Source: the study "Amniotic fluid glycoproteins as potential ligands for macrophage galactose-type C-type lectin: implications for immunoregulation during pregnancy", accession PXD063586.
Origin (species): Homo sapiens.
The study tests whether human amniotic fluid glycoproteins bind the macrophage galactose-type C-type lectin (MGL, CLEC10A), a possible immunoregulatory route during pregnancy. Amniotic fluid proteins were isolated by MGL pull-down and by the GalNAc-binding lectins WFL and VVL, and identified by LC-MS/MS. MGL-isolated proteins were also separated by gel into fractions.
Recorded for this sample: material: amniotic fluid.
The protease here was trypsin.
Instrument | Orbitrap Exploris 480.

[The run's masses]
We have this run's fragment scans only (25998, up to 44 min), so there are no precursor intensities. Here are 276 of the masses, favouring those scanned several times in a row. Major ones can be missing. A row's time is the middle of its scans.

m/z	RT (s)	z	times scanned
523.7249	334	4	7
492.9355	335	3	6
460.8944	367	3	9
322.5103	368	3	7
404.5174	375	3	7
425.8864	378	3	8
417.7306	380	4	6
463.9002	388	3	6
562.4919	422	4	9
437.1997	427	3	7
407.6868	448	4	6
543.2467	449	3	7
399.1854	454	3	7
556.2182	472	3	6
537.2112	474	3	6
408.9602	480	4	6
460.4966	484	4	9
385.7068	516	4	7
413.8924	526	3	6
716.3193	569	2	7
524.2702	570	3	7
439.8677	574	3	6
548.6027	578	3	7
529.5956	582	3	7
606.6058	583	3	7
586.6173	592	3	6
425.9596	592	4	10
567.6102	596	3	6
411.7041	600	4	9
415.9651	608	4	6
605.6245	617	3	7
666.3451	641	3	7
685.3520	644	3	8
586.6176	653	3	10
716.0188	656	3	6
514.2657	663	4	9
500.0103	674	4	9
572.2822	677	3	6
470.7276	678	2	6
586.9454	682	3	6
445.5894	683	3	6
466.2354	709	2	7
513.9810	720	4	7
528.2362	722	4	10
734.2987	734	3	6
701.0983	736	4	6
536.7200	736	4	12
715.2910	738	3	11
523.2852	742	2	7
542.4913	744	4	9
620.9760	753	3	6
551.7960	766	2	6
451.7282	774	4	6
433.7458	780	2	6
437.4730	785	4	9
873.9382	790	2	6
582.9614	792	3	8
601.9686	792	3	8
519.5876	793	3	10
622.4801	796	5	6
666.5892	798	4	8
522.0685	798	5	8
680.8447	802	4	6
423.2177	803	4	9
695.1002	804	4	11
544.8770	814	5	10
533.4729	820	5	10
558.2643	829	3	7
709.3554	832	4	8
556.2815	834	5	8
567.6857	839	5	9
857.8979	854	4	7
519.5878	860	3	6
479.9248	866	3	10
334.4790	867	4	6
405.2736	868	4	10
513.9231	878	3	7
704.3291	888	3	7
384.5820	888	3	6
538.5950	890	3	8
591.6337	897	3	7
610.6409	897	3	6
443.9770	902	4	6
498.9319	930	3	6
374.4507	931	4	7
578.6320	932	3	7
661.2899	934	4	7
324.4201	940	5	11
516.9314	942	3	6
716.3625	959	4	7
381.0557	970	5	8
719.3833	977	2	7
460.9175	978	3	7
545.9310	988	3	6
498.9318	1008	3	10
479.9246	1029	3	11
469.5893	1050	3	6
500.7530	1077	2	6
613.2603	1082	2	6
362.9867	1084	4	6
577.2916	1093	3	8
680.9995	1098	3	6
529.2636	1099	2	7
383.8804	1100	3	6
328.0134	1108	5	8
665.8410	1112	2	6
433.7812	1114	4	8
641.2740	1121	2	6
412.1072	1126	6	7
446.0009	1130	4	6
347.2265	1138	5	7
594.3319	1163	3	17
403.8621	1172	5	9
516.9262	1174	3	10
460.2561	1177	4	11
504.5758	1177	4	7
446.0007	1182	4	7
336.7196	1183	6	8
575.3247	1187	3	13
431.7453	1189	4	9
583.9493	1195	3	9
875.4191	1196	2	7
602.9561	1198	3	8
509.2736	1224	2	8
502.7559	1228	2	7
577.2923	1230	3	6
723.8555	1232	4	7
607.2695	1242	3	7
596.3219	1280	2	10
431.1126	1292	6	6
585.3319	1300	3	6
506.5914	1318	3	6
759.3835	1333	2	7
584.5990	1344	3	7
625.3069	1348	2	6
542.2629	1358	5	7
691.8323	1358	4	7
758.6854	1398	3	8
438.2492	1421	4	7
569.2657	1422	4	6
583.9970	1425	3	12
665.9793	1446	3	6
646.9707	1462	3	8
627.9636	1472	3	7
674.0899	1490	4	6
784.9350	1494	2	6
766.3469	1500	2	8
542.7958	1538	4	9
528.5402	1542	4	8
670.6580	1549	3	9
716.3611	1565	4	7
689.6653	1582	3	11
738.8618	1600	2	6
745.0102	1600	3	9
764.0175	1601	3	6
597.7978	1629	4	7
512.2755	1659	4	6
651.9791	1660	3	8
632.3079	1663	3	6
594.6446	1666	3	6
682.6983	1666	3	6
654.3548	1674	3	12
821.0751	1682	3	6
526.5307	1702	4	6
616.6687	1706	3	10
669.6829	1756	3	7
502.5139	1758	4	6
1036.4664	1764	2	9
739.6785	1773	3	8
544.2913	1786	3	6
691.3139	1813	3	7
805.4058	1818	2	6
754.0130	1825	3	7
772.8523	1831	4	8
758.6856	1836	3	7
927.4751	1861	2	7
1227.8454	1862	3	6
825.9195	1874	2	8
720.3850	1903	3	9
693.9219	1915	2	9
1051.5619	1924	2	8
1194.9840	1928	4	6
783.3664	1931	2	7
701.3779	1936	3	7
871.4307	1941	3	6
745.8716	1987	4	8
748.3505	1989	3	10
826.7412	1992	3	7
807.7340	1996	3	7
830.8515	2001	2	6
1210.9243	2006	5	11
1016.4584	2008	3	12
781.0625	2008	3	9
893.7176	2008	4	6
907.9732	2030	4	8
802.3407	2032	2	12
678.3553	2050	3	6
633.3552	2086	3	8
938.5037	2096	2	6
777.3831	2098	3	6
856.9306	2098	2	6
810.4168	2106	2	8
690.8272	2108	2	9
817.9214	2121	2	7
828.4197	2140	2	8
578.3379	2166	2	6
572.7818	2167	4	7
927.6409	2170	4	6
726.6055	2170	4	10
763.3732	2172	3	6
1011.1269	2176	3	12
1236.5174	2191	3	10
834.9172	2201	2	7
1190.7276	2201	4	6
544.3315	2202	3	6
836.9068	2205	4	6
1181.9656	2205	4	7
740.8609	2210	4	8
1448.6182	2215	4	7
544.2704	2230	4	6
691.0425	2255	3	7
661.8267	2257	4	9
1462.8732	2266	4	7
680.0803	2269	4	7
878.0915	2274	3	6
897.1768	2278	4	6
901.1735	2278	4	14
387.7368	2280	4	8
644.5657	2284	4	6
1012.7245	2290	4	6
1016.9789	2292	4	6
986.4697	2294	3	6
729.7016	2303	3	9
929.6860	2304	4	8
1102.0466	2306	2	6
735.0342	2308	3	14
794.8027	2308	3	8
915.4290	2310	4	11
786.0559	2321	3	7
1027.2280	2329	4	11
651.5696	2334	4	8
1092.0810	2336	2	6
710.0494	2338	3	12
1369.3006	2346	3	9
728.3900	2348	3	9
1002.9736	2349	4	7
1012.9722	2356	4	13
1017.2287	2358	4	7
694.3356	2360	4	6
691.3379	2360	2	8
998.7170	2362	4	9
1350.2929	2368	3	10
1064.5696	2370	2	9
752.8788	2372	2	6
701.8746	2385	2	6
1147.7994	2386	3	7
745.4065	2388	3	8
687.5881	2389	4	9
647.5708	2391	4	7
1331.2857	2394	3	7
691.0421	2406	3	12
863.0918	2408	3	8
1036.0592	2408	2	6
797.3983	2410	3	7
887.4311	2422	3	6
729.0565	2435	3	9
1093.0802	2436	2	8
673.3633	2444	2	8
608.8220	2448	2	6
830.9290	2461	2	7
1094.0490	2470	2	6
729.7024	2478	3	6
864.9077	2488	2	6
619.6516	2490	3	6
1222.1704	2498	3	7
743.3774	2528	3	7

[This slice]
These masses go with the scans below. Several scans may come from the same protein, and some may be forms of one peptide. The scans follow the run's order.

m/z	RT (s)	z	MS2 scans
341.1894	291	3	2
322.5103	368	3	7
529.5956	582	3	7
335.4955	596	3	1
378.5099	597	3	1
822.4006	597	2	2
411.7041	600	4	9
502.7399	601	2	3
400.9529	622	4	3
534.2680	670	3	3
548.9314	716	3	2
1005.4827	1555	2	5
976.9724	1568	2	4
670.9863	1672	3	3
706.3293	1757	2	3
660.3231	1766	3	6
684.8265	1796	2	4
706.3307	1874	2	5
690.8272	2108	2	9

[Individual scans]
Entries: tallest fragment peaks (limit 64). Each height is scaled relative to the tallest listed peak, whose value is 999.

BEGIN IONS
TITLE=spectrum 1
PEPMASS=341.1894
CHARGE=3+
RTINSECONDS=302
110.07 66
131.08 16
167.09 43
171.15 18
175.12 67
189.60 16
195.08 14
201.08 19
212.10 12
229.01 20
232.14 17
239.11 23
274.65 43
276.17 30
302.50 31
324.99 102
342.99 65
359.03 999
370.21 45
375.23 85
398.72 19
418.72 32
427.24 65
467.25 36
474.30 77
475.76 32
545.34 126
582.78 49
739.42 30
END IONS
Matches: {"APNH[+57.0215]AVVTR": "90%"}
From: Serotransferrin (TF, P02787)
Ion assignments: immonium H (110.07), y1 (175.12), b4^2+ (239.11), y2 (276.17), y6^2+ (370.21), y3 (375.23), y7-17^2+ (418.72), y7^2+ (427.24), y8-17^2+ (467.25), y4 (474.30), y8^2+ (475.76), y5 (545.34), y6 (739.42)

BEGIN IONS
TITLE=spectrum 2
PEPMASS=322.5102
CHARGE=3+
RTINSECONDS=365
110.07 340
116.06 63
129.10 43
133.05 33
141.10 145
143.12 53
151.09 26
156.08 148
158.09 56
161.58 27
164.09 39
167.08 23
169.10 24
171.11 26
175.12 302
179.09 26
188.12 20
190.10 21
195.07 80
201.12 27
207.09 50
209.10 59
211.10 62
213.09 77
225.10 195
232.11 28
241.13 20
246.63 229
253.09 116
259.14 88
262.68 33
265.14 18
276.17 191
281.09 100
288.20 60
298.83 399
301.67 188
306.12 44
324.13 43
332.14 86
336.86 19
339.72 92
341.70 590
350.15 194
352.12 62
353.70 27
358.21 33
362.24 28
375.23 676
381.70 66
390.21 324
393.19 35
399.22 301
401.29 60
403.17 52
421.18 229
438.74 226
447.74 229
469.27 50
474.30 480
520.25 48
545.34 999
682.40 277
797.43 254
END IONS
Against scan 1, the neutral mass is about 56.04 Da lighter. The peaks in common include that scan's y1, y2, y3, y4 and y5. Moved by the same mass, divided by the ion's charge: that scan's b4^2+ to 211.10, y7^2+ to 399.22, y8^2+ to 447.74.
Matches: {"APN[+0.9840]HAVVTR": "99%"}
From: Serotransferrin (TF, P02787)
Ion assignments: immonium H (110.07), a2 (141.10), AV-28 internal (143.12), b2-18 (151.09), y1-17 (158.09), b2 (169.10), AV internal (171.11), y1 (175.12), y3^2+ (188.12), VT internal (201.12), HA internal (209.10), b4^2+ (211.10), PN[+0.9840] internal (213.09), N[+0.9840]H-28 internal (225.10), N[+0.9840]H internal (253.09), y2-17 (259.14), y2 (276.17), y8^3+ (298.83), N[+0.9840]HA internal (324.13), y6^2+ (341.70), PN[+0.9840]H internal (350.15), y3-17 (358.21), y3 (375.23), y7-18^2+ (390.21), a4 (393.19), y7^2+ (399.22), b4-18 (403.17), b4 (421.18), y8-18^2+ (438.74), y8^2+ (447.74), y4 (474.30), PN[+0.9840]HAV internal (520.25), y5 (545.34), y6 (682.40), y7 (797.43)

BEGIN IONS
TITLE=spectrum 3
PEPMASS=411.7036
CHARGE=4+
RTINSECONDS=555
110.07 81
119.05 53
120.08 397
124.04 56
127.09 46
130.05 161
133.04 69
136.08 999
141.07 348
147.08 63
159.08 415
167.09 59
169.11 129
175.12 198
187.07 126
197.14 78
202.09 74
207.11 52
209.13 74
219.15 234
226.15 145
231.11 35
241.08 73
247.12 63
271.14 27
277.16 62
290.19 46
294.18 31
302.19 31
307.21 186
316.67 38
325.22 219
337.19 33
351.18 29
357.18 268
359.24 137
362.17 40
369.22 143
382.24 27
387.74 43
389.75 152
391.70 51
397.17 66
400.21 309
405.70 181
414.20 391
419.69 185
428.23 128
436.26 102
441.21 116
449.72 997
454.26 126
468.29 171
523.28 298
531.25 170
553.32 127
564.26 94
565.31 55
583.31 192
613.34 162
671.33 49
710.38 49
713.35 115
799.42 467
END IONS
Matches: {"KPVEEYANC[+57.0215]H[+57.0215]LAR": "75%"}
From: Serotransferrin (TF, P02787), if the peptide is right
Ion assignments: immonium H (110.07), immonium C(cam) (133.04), immonium Y (136.08), y1 (175.12), b2-17 (209.13), b2 (226.15), y4^2+ (277.16), b3 (325.22), y5^2+ (357.18), y3 (359.24), y6^2+ (414.20), b4-18 (436.26), y7-17^2+ (441.21), y7^2+ (449.72), b4 (454.26), y8^2+ (531.25), y4 (553.32), b5-18 (565.31), b5 (583.31), y5 (713.35)

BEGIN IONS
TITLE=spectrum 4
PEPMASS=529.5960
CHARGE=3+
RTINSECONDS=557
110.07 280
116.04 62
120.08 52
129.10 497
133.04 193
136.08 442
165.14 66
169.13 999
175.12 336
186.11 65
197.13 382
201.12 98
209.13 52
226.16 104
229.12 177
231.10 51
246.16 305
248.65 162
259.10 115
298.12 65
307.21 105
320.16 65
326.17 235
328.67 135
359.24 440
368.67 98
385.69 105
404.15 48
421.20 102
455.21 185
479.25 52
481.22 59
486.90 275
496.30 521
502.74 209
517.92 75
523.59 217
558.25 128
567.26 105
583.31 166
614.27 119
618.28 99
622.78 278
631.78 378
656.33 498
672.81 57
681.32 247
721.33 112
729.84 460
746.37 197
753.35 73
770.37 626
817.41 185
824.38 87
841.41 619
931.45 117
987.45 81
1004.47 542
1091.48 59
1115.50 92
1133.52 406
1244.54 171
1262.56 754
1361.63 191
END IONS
Matches: {"KPVEEYANC[+57.0215]HLAR": "99%"}
From: Serotransferrin (TF, P02787)
Ion assignments: immonium H (110.07), immonium C(cam) (133.04), immonium Y (136.08), PV-28 internal (169.13), y1 (175.12), PV internal (197.13), VE-28 internal (201.12), b2-17 (209.13), b2 (226.16), VE internal (229.12), y2 (246.16), y4^2+ (248.65), b3-18 (307.21), y5-17^2+ (320.16), PVE internal (326.17), y5^2+ (328.67), y3 (359.24), y6^2+ (385.69), y7^2+ (421.20), PVEE internal (455.21), y12^3+ (486.90), y4 (496.30), y8^2+ (502.74), precursor-18^3+ (523.59), y9-18^2+ (558.25), y9^2+ (567.26), b5 (583.31), PVEEY internal (618.28), y10-18^2+ (622.78), y10^2+ (631.78), y5 (656.33), y11-17^2+ (672.81), y11^2+ (681.32), y12-17^2+ (721.33), y12^2+ (729.84), b6 (746.37), y6-17 (753.35), y6 (770.37), b7 (817.41), y7-17 (824.38), y7 (841.41), b8 (931.45), y8-17 (987.45), y8 (1004.47), b9 (1091.48), y9-18 (1115.50), y9 (1133.52), y10-18 (1244.54), y10 (1262.56), y11 (1361.63)

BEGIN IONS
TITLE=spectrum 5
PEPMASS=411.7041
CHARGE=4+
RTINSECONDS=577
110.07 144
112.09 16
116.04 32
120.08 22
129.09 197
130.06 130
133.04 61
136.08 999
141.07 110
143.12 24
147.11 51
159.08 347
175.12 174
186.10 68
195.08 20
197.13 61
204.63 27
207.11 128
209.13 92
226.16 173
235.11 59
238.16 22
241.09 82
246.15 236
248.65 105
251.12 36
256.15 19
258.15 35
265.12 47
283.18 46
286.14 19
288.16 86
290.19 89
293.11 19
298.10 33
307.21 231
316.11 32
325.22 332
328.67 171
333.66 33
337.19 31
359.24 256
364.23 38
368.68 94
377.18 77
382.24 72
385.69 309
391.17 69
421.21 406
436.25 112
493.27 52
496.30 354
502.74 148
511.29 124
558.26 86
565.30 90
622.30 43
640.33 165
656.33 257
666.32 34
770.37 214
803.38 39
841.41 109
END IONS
Matches: {"[+57.0215]-KPVEEYANC[+57.0215]HLAR": "30%", "K[+57.0215]PVEEYANC[+57.0215]HLAR": "30%", "KPVE[+57.0215]EYANC[+57.0215]HLAR": "15%"}
Localization is not certain.
From: Serotransferrin (TF, P02787), if the peptide is right
Ion assignments (first sequence): immonium H (110.07), immonium R-17 (112.09), immonium C(cam) (133.04), immonium Y (136.08), y1 (175.12), PV internal (197.13), YA-28 internal (207.11), YA internal (235.11), y2 (246.15), y4^2+ (248.65), b4^2+ (256.15), EY-28 internal (265.12), b2 (283.18), EY internal (293.11), C[+57.0215]H internal (298.10), y5^2+ (328.67), y3 (359.24), b3-18 (364.23), y6-17^2+ (377.18), b3 (382.24), y6^2+ (385.69), y7^2+ (421.21), y4 (496.30), y8^2+ (502.74), b4 (511.29), y9-18^2+ (558.26), b5 (640.33), y5 (656.33), y6 (770.37), y7 (841.41)

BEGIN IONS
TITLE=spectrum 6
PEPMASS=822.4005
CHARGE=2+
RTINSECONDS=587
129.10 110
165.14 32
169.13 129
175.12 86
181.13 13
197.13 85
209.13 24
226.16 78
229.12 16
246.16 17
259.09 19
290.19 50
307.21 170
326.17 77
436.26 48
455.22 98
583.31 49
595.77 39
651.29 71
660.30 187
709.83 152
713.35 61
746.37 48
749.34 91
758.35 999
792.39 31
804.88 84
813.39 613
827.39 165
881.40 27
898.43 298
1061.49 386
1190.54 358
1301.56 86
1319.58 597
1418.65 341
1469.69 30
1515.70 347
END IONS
Against scan 4, this peptide measures about 57.02 Da heavier. Shared peaks include scan 4's b2, b5, b6, y1 and y2. Shifted by that mass: scan 4's y5 to 713.35, y6 to 827.39, y7 to 898.43, y8 to 1061.49, y9 to 1190.54.
Matches: {"KPVEEYANC[+57.0215]H[+57.0215]LAR": "75%"}
From: Serotransferrin (TF, P02787), if the peptide is right
Ion assignments: PV-28 internal (169.13), y1 (175.12), PV internal (197.13), b2-17 (209.13), b2 (226.16), VE internal (229.12), y2 (246.16), EE internal (259.09), b3-18 (307.21), b4-18 (436.26), b5 (583.31), y9^2+ (595.77), y10-18^2+ (651.29), y10^2+ (660.30), y11^2+ (709.83), y5 (713.35), b6 (746.37), y12-18^2+ (749.34), y12^2+ (758.35), precursor-18^2+ (813.39), y6 (827.39), y7-17 (881.40), y7 (898.43), y8 (1061.49), y9 (1190.54), y10 (1319.58), y11 (1418.65), b12 (1469.69), y12 (1515.70)

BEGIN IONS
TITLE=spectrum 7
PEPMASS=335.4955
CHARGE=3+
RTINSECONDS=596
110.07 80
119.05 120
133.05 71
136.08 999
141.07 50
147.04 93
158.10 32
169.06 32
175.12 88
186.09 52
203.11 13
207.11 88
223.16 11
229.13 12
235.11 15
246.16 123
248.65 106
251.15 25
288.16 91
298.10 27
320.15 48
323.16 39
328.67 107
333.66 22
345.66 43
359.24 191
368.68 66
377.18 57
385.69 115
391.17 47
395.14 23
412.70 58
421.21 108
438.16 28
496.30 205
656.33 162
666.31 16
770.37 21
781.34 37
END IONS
Relative to scan 4, the neutral mass is about 582.30 Da lighter. Shared peaks include scan 4's y3, y4, y4^2+, y5, y5^2+, y6, y6^2+ and y7^2+. Shifted by that mass: that scan's b7 to 235.11 (b2 here).
Matches: {"YANC[+57.0215]HLAR": "99%"}
From: Serotransferrin (TF, P02787)
Ion assignments: immonium H (110.07), immonium Y (136.08), y1 (175.12), AN internal (186.09), a2 (207.11), HL-28 internal (223.16), y2-17 (229.13), b2 (235.11), y2 (246.16), y4^2+ (248.65), HL internal (251.15), C[+57.0215]H internal (298.10), y5-17^2+ (320.15), y5^2+ (328.67), y3 (359.24), y6-17^2+ (377.18), y6^2+ (385.69), y7-17^2+ (412.70), y7^2+ (421.21), y4 (496.30), y5 (656.33), y6 (770.37)

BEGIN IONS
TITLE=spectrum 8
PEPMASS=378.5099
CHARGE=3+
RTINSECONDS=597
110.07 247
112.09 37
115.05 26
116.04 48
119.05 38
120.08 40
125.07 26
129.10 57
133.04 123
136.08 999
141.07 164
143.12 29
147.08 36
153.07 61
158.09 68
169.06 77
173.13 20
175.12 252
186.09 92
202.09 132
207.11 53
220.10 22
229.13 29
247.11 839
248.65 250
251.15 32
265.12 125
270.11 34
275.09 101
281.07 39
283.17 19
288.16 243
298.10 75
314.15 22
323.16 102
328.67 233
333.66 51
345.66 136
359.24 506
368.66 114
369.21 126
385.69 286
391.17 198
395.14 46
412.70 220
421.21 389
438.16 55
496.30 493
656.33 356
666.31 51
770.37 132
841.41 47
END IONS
Against scan 7, the neutral mass is about 129.04 Da heavier. The peaks in common include that scan's y3, y4, y4^2+, y5, y5^2+, y6, y6^2+ and y7^2+.
Matches: {"EYANC[+57.0215]HLAR": "99%"}
From: Serotransferrin (TF, P02787)
Ion assignments: immonium H (110.07), immonium R-17 (112.09), immonium C(cam) (133.04), immonium Y (136.08), y1-17 (158.09), y1 (175.12), AN internal (186.09), y2-17 (229.13), y4^2+ (248.65), HL internal (251.15), a2 (265.12), C[+57.0215]H internal (298.10), y5^2+ (328.67), y3 (359.24), y6^2+ (385.69), y7-17^2+ (412.70), y7^2+ (421.21), y4 (496.30), y5 (656.33), y6 (770.37), y7 (841.41)

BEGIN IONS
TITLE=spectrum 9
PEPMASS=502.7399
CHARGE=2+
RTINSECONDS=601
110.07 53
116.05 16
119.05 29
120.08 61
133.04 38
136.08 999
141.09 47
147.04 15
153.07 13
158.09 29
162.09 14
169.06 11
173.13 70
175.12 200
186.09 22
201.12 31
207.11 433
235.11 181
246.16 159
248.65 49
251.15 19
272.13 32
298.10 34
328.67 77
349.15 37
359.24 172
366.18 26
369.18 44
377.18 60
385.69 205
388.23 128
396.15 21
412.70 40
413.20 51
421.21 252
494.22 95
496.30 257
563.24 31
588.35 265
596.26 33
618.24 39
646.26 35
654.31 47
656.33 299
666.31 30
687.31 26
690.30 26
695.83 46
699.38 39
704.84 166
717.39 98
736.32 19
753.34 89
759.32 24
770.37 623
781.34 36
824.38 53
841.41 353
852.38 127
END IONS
Same neutral mass as scan 7, in a different charge state and at about the same time. Recurring here: that scan's y3, y4, y4^2+, y5, y5^2+, y6, y6^2+ and y7^2+.
Matches: {"YANC[+57.0215]HLAR": "99%"}
From: Serotransferrin (TF, P02787)
Ion assignments: immonium H (110.07), immonium Y (136.08), y1-17 (158.09), y1 (175.12), AN internal (186.09), a2 (207.11), b2 (235.11), y2 (246.16), y4^2+ (248.65), HL internal (251.15), C[+57.0215]H internal (298.10), y5^2+ (328.67), b3 (349.15), y3 (359.24), y6-17^2+ (377.18), y6^2+ (385.69), y7-17^2+ (412.70), y7^2+ (421.21), y4 (496.30), y5 (656.33), y6-17 (753.34), b6 (759.32), y6 (770.37), y7-17 (824.38), y7 (841.41)

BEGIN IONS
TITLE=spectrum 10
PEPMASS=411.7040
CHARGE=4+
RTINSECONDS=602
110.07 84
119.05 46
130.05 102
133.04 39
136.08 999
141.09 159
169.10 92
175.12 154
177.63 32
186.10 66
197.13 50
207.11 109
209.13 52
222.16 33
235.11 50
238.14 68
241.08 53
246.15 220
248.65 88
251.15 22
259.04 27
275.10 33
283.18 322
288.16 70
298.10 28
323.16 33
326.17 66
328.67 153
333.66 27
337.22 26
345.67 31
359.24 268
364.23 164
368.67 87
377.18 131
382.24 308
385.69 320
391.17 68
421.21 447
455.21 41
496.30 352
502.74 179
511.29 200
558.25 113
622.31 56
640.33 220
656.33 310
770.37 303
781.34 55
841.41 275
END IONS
Matches: {"K[+57.0215]PVEEYANC[+57.0215]HLAR": "40%", "[+57.0215]-KPVEEYANC[+57.0215]HLAR": "30%"}
Localization is not certain.
From: Serotransferrin (TF, P02787), if the peptide is right
Ion assignments (first sequence): immonium H (110.07), immonium C(cam) (133.04), immonium Y (136.08), y1 (175.12), PV internal (197.13), YA internal (235.11), y2 (246.15), y4^2+ (248.65), HL internal (251.15), b2 (283.18), C[+57.0215]H internal (298.10), PVE internal (326.17), y5^2+ (328.67), y3 (359.24), b3-18 (364.23), y6-17^2+ (377.18), b3 (382.24), y6^2+ (385.69), y7^2+ (421.21), PVEE internal (455.21), y4 (496.30), y8^2+ (502.74), b4 (511.29), y9-18^2+ (558.25), b5 (640.33), y5 (656.33), y6 (770.37), y7 (841.41)

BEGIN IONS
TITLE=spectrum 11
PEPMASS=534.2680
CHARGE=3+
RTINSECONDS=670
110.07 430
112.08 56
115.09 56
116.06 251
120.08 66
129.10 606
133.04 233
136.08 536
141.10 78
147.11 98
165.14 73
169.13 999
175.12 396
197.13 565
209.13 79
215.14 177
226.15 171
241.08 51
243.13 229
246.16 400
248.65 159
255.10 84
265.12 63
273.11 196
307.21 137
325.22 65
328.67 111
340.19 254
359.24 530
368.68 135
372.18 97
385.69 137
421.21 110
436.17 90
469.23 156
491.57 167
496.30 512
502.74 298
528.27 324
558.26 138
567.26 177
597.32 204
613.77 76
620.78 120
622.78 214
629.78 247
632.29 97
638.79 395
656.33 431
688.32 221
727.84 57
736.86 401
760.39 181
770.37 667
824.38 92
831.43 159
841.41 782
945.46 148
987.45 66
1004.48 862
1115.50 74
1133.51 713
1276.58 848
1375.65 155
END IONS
Against scan 4, this peptide measures about 14.02 Da heavier. Recurring here: that scan's y6, y6^2+, y7, y7^2+, y8, y8^2+, y9 and y9^2+. Moved by the same mass: scan 4's b5 to 597.32, b6 to 760.39, b7 to 831.43, b8 to 945.46, y10 to 1276.58.
Matches: {"KPVE[+14.0157]EYANC[+57.0215]HLAR": "90%"}
From: Serotransferrin (TF, P02787)
Ion assignments: immonium H (110.07), immonium Y (136.08), PV-28 internal (169.13), y1 (175.12), PV internal (197.13), b2-17 (209.13), VE[+14.0157]-28 internal (215.14), VE[+14.0157] internal (243.13), y2 (246.16), y4^2+ (248.65), E[+14.0157]E-18 internal (255.10), E[+14.0157]E internal (273.11), b3-18 (307.21), b3 (325.22), y5^2+ (328.67), PVE[+14.0157] internal (340.19), y3 (359.24), VE[+14.0157]E internal (372.18), y6^2+ (385.69), y7^2+ (421.21), E[+14.0157]EY internal (436.17), PVE[+14.0157]E internal (469.23), y12^3+ (491.57), y4 (496.30), y8^2+ (502.74), precursor-18^3+ (528.27), y9-18^2+ (558.26), y9^2+ (567.26), b5 (597.32), y10-18^2+ (629.78), PVE[+14.0157]EY internal (632.29), y10^2+ (638.79), y5 (656.33), y11^2+ (688.32), y12-18^2+ (727.84), y12^2+ (736.86), b6 (760.39), y6 (770.37), y7-17 (824.38), b7 (831.43), y7 (841.41), b8 (945.46), y8-17 (987.45), y8 (1004.48), y9-18 (1115.50), y9 (1133.51), y10 (1276.58), y11 (1375.65)

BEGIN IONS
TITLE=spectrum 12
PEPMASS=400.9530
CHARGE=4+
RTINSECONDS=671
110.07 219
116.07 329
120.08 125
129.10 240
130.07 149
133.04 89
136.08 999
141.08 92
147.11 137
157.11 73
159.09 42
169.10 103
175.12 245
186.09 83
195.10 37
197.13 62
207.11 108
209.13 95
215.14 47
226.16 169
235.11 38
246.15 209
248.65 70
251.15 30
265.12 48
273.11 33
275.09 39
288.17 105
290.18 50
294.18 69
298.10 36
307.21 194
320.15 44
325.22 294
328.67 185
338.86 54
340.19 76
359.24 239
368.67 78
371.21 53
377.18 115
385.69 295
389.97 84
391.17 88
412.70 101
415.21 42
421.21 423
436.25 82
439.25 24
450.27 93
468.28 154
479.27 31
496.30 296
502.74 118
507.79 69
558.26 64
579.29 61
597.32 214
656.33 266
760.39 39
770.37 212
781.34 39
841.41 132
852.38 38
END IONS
The same neutral mass as scan 11, in a different charge state and at about the same time. Shared peaks include scan 11's y4^2+, y5, y5^2+, y6, y6^2+, y7, y7^2+ and y8^2+.
Matches: {"KPVE[+14.0157]EYANC[+57.0215]HLAR": "75%", "KPVEE[+14.0157]YANC[+57.0215]HLAR": "15%"}
Localization is not certain.
From: Serotransferrin (TF, P02787)
Ion assignments (first sequence): immonium H (110.07), immonium C(cam) (133.04), immonium Y (136.08), y1 (175.12), PV internal (197.13), YA-28 internal (207.11), b2-17 (209.13), b2 (226.16), YA internal (235.11), y2 (246.15), y4^2+ (248.65), HL internal (251.15), E[+14.0157]E internal (273.11), C[+57.0215]H internal (298.10), b3-18 (307.21), b3 (325.22), y5^2+ (328.67), PVE[+14.0157] internal (340.19), y3 (359.24), y6-17^2+ (377.18), y6^2+ (385.69), y7-17^2+ (412.70), y7^2+ (421.21), b4-18 (450.27), b4 (468.28), y4-17 (479.27), y4 (496.30), y8^2+ (502.74), y9-18^2+ (558.26), b5 (597.32), y5 (656.33), b6 (760.39), y6 (770.37), y7 (841.41)

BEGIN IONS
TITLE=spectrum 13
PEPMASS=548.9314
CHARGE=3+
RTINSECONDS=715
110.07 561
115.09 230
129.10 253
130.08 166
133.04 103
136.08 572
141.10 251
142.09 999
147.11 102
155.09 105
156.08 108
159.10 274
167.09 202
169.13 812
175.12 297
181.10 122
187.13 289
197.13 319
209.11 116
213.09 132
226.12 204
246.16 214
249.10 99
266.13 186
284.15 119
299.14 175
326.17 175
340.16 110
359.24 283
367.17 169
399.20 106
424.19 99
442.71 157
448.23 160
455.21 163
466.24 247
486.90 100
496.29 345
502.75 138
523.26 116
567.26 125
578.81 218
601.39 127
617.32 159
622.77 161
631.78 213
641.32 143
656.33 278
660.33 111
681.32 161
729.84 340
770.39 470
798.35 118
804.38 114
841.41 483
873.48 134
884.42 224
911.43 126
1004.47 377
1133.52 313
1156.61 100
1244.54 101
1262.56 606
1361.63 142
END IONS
Compared with scan 4, this peptide measures about 58.01 Da heavier. Shared peaks include scan 4's y8, y9, y9^2+, y10, y10^2+, y11, y11^2+ and y12^2+. Shifted by that mass: that scan's b5 to 641.32, b6 to 804.38.
Matches: {"K[+58.0055]PVEEYANC[+57.0215]HLAR": "75%"}
From: Serotransferrin (TF, P02787), if the peptide is right
Ion assignments: immonium H (110.07), immonium C(cam) (133.04), immonium Y (136.08), y1 (175.12), y2 (246.16), y3 (359.24), PVEE internal (455.21), y9^2+ (567.26), y10-18^2+ (622.77), y10^2+ (631.78), b5 (641.32), y5 (656.33), y11^2+ (681.32), y12^2+ (729.84), b6 (804.38), y7 (841.41), y8 (1004.47), y9 (1133.52), y10-18 (1244.54), y10 (1262.56), y11 (1361.63)

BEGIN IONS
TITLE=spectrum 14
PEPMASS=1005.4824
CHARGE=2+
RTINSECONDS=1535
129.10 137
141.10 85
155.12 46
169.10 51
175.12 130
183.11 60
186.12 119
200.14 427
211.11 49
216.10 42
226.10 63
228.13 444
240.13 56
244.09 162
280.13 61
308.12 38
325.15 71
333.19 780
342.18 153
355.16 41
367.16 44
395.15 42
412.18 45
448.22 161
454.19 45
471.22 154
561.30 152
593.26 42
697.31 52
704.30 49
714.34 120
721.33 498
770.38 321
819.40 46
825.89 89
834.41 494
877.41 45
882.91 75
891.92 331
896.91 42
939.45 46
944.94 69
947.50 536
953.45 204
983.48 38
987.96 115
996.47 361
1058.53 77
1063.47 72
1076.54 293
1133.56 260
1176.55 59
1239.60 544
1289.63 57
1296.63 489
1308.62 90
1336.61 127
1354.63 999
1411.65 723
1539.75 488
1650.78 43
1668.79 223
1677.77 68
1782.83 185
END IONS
Matches: {"NLNEKDYE[+57.0215]LLC[+57.0215]LDGTR": "85%"}
From: Serotransferrin (TF, P02787)
Ion assignments: y1 (175.12), a2 (200.14), b2-17 (211.11), NE-28 internal (216.10), b2 (228.13), NE internal (244.09), b3-17 (325.15), y3 (333.19), b3 (342.18), y4 (448.22), b4-17 (454.19), b4 (471.22), y5 (561.30), KDYE[+57.0215] internal (593.26), b6-17 (697.31), y6-17 (704.30), b6 (714.34), y6 (721.33), y12^2+ (770.38), y13-18^2+ (825.89), y7 (834.41), b7 (877.41), y14-18^2+ (882.91), y14^2+ (891.92), y15-18^2+ (939.45), y8 (947.50), precursor-18^2+ (996.47), b8 (1063.47), y9 (1133.56), b9 (1176.55), b10 (1289.63), y10 (1296.63), y11 (1411.65), y12 (1539.75), y13-18 (1650.78), y13 (1668.79), b13 (1677.77), y14 (1782.83)

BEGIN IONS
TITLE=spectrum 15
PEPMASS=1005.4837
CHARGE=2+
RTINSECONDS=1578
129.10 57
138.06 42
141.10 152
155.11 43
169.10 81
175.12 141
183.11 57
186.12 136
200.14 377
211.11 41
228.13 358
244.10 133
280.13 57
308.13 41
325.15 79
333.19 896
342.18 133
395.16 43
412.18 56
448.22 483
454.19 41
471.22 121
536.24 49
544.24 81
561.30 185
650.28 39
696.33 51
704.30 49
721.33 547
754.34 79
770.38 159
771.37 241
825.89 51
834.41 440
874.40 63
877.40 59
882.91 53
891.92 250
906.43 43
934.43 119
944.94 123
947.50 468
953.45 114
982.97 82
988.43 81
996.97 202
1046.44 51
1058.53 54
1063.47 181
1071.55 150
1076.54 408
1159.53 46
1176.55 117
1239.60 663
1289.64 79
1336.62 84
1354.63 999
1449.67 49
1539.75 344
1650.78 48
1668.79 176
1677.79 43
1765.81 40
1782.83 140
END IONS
The same precursor as scan 14. A modification may sit on another residue here, which would move the fragments between the two sites. Shared peaks include that scan's y6, y7, y8, y12, y12^2+, y13, y14 and y14^2+.
Matches: {"NLNEK[+57.0215]DYELLC[+57.0215]LDGTR": "90%"}
From: Serotransferrin (TF, P02787)
Ion assignments: y1 (175.12), a2 (200.14), b2-17 (211.11), b2 (228.13), b3-17 (325.15), y3 (333.19), b3 (342.18), y4 (448.22), b4-17 (454.19), b4 (471.22), NEK[+57.0215]D internal (544.24), y5 (561.30), y6-17 (704.30), y6 (721.33), b6-17 (754.34), y12^2+ (770.38), b6 (771.37), y13-18^2+ (825.89), y7 (834.41), y14-18^2+ (882.91), y14^2+ (891.92), a7 (906.43), b7 (934.43), y8 (947.50), precursor-17^2+ (996.97), b8-17 (1046.44), y9-18 (1058.53), b8 (1063.47), y9 (1076.54), b9-17 (1159.53), b9 (1176.55), y10 (1239.60), b10 (1289.64), y11-18 (1336.62), y11 (1354.63), b11 (1449.67), y12 (1539.75), y13-18 (1650.78), y13 (1668.79), b13 (1677.79), y14-17 (1765.81), y14 (1782.83)

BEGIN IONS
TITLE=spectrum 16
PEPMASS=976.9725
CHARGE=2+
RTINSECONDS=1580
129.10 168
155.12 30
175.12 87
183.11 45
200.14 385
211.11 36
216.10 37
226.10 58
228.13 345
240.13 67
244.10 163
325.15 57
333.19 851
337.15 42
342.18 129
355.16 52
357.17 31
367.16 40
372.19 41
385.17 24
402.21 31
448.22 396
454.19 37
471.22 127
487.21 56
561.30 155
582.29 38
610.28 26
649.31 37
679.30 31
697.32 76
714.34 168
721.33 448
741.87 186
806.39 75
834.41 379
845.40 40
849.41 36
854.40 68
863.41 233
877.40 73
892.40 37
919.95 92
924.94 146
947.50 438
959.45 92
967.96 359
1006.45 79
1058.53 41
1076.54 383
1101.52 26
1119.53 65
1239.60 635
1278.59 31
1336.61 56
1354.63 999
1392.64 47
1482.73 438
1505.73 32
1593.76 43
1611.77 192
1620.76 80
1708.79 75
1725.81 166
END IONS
Against scan 14, this peptide measures about 57.02 Da lighter. Shared peaks include scan 14's b7, y1, y3, y4, y5, y6, y7 and y8. Shifted by that mass: that scan's b8 to 1006.45, b9 to 1119.53, b13 to 1620.76, y9 to 1076.54, y10 to 1239.60.
Matches: {"NLNEKDYELLC[+57.0215]LDGTR": "99%"}
From: Serotransferrin (TF, P02787)
Ion assignments: y1 (175.12), a2 (200.14), b2-17 (211.11), b2 (228.13), b3-17 (325.15), y3 (333.19), b3 (342.18), LNE internal (357.17), NEK internal (372.19), y4 (448.22), b4-17 (454.19), b4 (471.22), NEKD internal (487.21), y5 (561.30), b5-17 (582.29), b6-17 (697.32), b6 (714.34), y6 (721.33), y12^2+ (741.87), y13^2+ (806.39), y7 (834.41), a7 (849.41), y14-18^2+ (854.40), y14^2+ (863.41), b7 (877.40), y15^2+ (919.95), y8 (947.50), precursor-18^2+ (967.96), b8 (1006.45), y9-18 (1058.53), y9 (1076.54), b9-18 (1101.52), b9 (1119.53), y10 (1239.60), y11-18 (1336.61), y11 (1354.63), b11 (1392.64), y12 (1482.73), b12 (1505.73), y13-18 (1593.76), y13 (1611.77), b13 (1620.76), y14-17 (1708.79), y14 (1725.81)

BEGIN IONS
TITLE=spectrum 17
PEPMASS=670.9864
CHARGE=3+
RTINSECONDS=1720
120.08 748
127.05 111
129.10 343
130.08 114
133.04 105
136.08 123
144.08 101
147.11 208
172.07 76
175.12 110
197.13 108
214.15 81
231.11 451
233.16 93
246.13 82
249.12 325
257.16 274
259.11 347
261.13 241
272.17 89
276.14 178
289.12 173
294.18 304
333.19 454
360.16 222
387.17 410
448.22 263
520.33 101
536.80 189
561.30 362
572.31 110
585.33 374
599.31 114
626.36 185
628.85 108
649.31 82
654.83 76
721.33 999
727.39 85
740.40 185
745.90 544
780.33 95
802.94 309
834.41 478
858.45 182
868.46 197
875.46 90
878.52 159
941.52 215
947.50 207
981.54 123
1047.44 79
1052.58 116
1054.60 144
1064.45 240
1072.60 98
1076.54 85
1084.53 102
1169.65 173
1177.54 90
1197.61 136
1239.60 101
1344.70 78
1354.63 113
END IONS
Relative to scan 15, this peptide measures about 0.98 Da heavier. Recurring here: scan 15's y4, y5, y6, y7, y8, y9, y10 and y11. Shifted by that mass: that scan's b8 to 1064.45, b9 to 1177.54.
Matches: {"NLNEK[+58.0055]DYELLC[+57.0215]LDGTR": "65%"}
From: Serotransferrin (TF, P02787), if the peptide is right
Ion assignments: immonium C(cam) (133.04), immonium Y (136.08), y3 (333.19), y4 (448.22), y5 (561.30), y6 (721.33), y7 (834.41), y8 (947.50), b8 (1064.45), y9 (1076.54), b9 (1177.54), y10 (1239.60), y11 (1354.63)

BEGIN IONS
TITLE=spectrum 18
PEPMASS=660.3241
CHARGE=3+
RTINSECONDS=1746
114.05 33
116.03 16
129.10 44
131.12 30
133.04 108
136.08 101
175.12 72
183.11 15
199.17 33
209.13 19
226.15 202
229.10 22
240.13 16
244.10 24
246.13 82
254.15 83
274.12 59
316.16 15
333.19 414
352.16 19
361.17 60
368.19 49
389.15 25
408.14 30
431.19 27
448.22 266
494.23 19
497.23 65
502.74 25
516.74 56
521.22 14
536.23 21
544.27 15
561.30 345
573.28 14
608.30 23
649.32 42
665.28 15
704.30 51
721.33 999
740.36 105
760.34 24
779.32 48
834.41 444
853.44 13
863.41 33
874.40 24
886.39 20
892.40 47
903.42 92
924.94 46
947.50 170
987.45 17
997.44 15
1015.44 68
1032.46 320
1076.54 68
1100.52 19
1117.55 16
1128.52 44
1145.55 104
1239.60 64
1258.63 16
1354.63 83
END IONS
Relative to scan 16, the neutral mass is about 26.02 Da heavier. The peaks in common include scan 16's y5, y6, y7, y8, y9, y10, y11 and y14^2+. Shifted by that mass: scan 16's b2 to 254.15, b3 to 368.19, b4 to 497.23, b6 to 740.36, b7 to 903.42.
Matches: {"[+26.0157]-NLNEKDYELLC[+57.0215]LDGTR": "85%"}
From: Serotransferrin (TF, P02787)
Ion assignments: immonium C(cam) (133.04), immonium Y (136.08), y1 (175.12), LC[+57.0215]-28 internal (246.13), b2 (254.15), LC[+57.0215] internal (274.12), y3-17 (316.16), y3 (333.19), y6-18^2+ (352.16), y6^2+ (361.17), b3 (368.19), C[+57.0215]LD internal (389.15), y4-17 (431.19), y4 (448.22), b4 (497.23), b8^2+ (516.74), DYEL internal (521.22), EKDY internal (536.23), y5-17 (544.27), y5 (561.30), b9^2+ (573.28), b5-17 (608.30), y6-17 (704.30), y6 (721.33), b6 (740.36), y7 (834.41), y14^2+ (863.41), b7-17 (886.39), b7 (903.42), y8 (947.50), b8-17 (1015.44), b8 (1032.46), y9 (1076.54), a9 (1117.55), b9-17 (1128.52), b9 (1145.55), y10 (1239.60), b10 (1258.63), y11 (1354.63)

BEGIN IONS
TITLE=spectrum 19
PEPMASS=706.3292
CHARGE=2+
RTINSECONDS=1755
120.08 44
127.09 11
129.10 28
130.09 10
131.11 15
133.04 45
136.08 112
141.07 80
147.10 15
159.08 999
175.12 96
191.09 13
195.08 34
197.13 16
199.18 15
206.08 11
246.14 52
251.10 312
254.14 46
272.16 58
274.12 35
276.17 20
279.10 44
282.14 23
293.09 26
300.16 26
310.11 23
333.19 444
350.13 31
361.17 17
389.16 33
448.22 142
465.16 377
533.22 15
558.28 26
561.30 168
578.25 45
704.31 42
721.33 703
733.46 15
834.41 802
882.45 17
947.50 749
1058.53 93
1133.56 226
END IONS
Relative to scan 16, the neutral mass is about 541.29 Da lighter. The peaks in common include scan 16's y1, y3, y4, y5, y6, y7 and y8. Moved by the same mass: scan 16's b8 to 465.16 (b3 here), b9 to 578.25 (b4 here).
Matches: {"DYE[+57.0215]LLC[+57.0215]LDGTR": "90%"}
From: Serotransferrin (TF, P02787)
Ion assignments: immonium C(cam) (133.04), immonium Y (136.08), GT internal (159.08), y1 (175.12), a2 (251.10), E[+57.0215]L-28 internal (272.16), y2 (276.17), b2 (279.10), E[+57.0215]L-18 internal (282.14), E[+57.0215]L internal (300.16), y3 (333.19), y6^2+ (361.17), y4 (448.22), b3 (465.16), y9-18^2+ (558.28), y5 (561.30), b4 (578.25), y6 (721.33), y7 (834.41), y8 (947.50), y9 (1133.56)

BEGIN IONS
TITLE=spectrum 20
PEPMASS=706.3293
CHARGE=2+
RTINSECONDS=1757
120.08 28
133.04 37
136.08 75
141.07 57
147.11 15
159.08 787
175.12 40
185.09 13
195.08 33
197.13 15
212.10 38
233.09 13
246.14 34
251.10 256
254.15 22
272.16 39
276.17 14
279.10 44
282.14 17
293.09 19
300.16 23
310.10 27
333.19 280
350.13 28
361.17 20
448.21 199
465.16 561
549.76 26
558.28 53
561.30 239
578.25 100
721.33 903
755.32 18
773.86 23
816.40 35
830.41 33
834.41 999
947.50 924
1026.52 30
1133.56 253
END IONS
Same precursor as scan 19 and at about the same time. Recurring here: that scan's y3, y4, y5, y6, y6^2+, y7, y8 and y9.
Matches: {"DYE[+57.0215]LLC[+57.0215]LDGTR": "90%"}
From: Serotransferrin (TF, P02787)
Ion assignments: immonium C(cam) (133.04), immonium Y (136.08), GT internal (159.08), y1 (175.12), a2 (251.10), E[+57.0215]L-28 internal (272.16), y2 (276.17), b2 (279.10), E[+57.0215]L-18 internal (282.14), E[+57.0215]L internal (300.16), y3 (333.19), YE[+57.0215] internal (350.13), y6^2+ (361.17), y4 (448.21), b3 (465.16), y9-18^2+ (558.28), y5 (561.30), b4 (578.25), y6 (721.33), y7-18 (816.40), y7 (834.41), y8 (947.50), y9 (1133.56)

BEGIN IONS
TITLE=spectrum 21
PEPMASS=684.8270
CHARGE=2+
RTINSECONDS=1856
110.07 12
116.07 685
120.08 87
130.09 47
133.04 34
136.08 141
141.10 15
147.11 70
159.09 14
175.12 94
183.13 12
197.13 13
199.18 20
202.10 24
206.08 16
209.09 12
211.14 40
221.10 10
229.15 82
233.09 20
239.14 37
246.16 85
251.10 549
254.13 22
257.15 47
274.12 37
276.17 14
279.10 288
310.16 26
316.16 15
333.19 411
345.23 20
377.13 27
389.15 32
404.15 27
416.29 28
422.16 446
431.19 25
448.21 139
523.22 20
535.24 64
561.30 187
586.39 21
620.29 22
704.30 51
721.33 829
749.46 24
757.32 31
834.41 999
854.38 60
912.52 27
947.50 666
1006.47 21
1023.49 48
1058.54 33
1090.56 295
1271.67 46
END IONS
Relative to scan 19, this peptide measures about 43.00 Da lighter. Recurring here: scan 19's y1, y2, y3, y4, y5, y6, y7 and y8. Shifted by that mass: that scan's b3 to 422.16, b4 to 535.24, y9 to 1090.56.
Matches: {"DYE[+14.0157]LLC[+57.0215]LDGTR": "90%"}
From: Serotransferrin (TF, P02787)
Ion assignments: immonium C(cam) (133.04), immonium Y (136.08), y1 (175.12), a2 (251.10), LC[+57.0215] internal (274.12), y2 (276.17), b2 (279.10), y3-17 (316.16), y3 (333.19), C[+57.0215]LD internal (389.15), b3 (422.16), y4-17 (431.19), y4 (448.21), b4 (535.24), y5 (561.30), y6-17 (704.30), y6 (721.33), y7 (834.41), y8 (947.50), y9 (1090.56)

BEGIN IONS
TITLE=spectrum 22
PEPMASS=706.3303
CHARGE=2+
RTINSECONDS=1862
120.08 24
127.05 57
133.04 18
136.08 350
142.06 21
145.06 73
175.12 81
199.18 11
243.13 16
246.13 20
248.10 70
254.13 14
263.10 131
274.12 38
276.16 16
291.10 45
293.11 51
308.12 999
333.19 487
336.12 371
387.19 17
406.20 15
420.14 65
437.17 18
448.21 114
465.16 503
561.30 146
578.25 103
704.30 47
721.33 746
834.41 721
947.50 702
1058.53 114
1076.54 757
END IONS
Matches: {"[+57.0215]-DYELLC[+57.0215]LDGTR": "45%", "D[+57.0215]YELLC[+57.0215]LDGTR": "25%"}
Localization is not certain.
From: Serotransferrin (TF, P02787), if the peptide is right
Ion assignments (first sequence): immonium C(cam) (133.04), immonium Y (136.08), a1 (145.06), y1 (175.12), EL internal (243.13), LC[+57.0215] internal (274.12), YE internal (293.11), a2 (308.12), y3 (333.19), b2 (336.12), LDGT internal (387.19), YEL internal (406.20), a3 (437.17), y4 (448.21), b3 (465.16), y5 (561.30), b4 (578.25), y6-17 (704.30), y6 (721.33), y7 (834.41), y8 (947.50), y9-18 (1058.53), y9 (1076.54)

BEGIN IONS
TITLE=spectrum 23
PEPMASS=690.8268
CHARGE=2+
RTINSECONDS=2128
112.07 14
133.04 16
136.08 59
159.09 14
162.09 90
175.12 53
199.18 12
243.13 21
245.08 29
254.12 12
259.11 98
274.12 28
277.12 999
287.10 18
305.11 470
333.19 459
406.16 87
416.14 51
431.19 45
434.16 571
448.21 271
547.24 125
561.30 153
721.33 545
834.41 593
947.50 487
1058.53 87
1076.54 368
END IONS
Compared with scan 19, this peptide measures about 31.00 Da lighter. Shared peaks include that scan's y1, y3, y4, y5, y6, y7 and y8. Moved by the same mass: scan 19's b3 to 434.16, b4 to 547.24.
Matches: {"[+26.0157]-DYELLC[+57.0215]LDGTR": "70%"}
From: Serotransferrin (TF, P02787), if the peptide is right
Ion assignments: immonium C(cam) (133.04), immonium Y (136.08), y1 (175.12), EL internal (243.13), LC[+57.0215] internal (274.12), a2 (277.12), b2-18 (287.10), b2 (305.11), y3 (333.19), a3 (406.16), b3-18 (416.14), y4-17 (431.19), b3 (434.16), y4 (448.21), b4 (547.24), y5 (561.30), y6 (721.33), y7 (834.41), y8 (947.50), y9-18 (1058.53), y9 (1076.54)

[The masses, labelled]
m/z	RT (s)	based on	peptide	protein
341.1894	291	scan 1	APNH[+57.0215]AVVTR	TF
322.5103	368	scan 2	APN[+0.9840]HAVVTR	TF
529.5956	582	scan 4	KPVEEYANC[+57.0215]HLAR	TF
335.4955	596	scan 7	YANC[+57.0215]HLAR	TF
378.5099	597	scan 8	EYANC[+57.0215]HLAR	TF
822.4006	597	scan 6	KPVEEYANC[+57.0215]H[+57.0215]LAR (uncertain)	TF, if the peptide is right
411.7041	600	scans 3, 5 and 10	KPVEEYANC[+57.0215]H[+57.0215]LAR (uncertain)	TF, if the peptide is right
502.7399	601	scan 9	YANC[+57.0215]HLAR	TF
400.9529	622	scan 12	KPVE[+14.0157]EYANC[+57.0215]HLAR (site uncertain)	TF
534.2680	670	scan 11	KPVE[+14.0157]EYANC[+57.0215]HLAR	TF
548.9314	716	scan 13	K[+58.0055]PVEEYANC[+57.0215]HLAR (uncertain)	TF, if the peptide is right
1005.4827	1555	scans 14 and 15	NLNEK[+57.0215]DYELLC[+57.0215]LDGTR	TF
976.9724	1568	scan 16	NLNEKDYELLC[+57.0215]LDGTR	TF
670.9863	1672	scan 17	NLNEK[+58.0055]DYELLC[+57.0215]LDGTR (uncertain)	TF, if the peptide is right
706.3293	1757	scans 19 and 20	DYE[+57.0215]LLC[+57.0215]LDGTR	TF
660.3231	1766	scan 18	[+26.0157]-NLNEKDYELLC[+57.0215]LDGTR	TF
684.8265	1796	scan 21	DYE[+14.0157]LLC[+57.0215]LDGTR	TF
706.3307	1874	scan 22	[+57.0215]-DYELLC[+57.0215]LDGTR (only a guess)	TF, if the peptide is right
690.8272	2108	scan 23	[+26.0157]-DYELLC[+57.0215]LDGTR (uncertain)	TF, if the peptide is right

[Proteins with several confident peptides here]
- Scans 1, 2, 4, 7, 8, 9, 11, 12, 14, 15, 16, 18, 19, 20 and 21: 6 peptides of Serotransferrin (TF, P02787). These scans cover residues 572-609 of its 698 residues. Scans 3, 5, 6, 10, 13, 17, 22 and 23 may belong here too.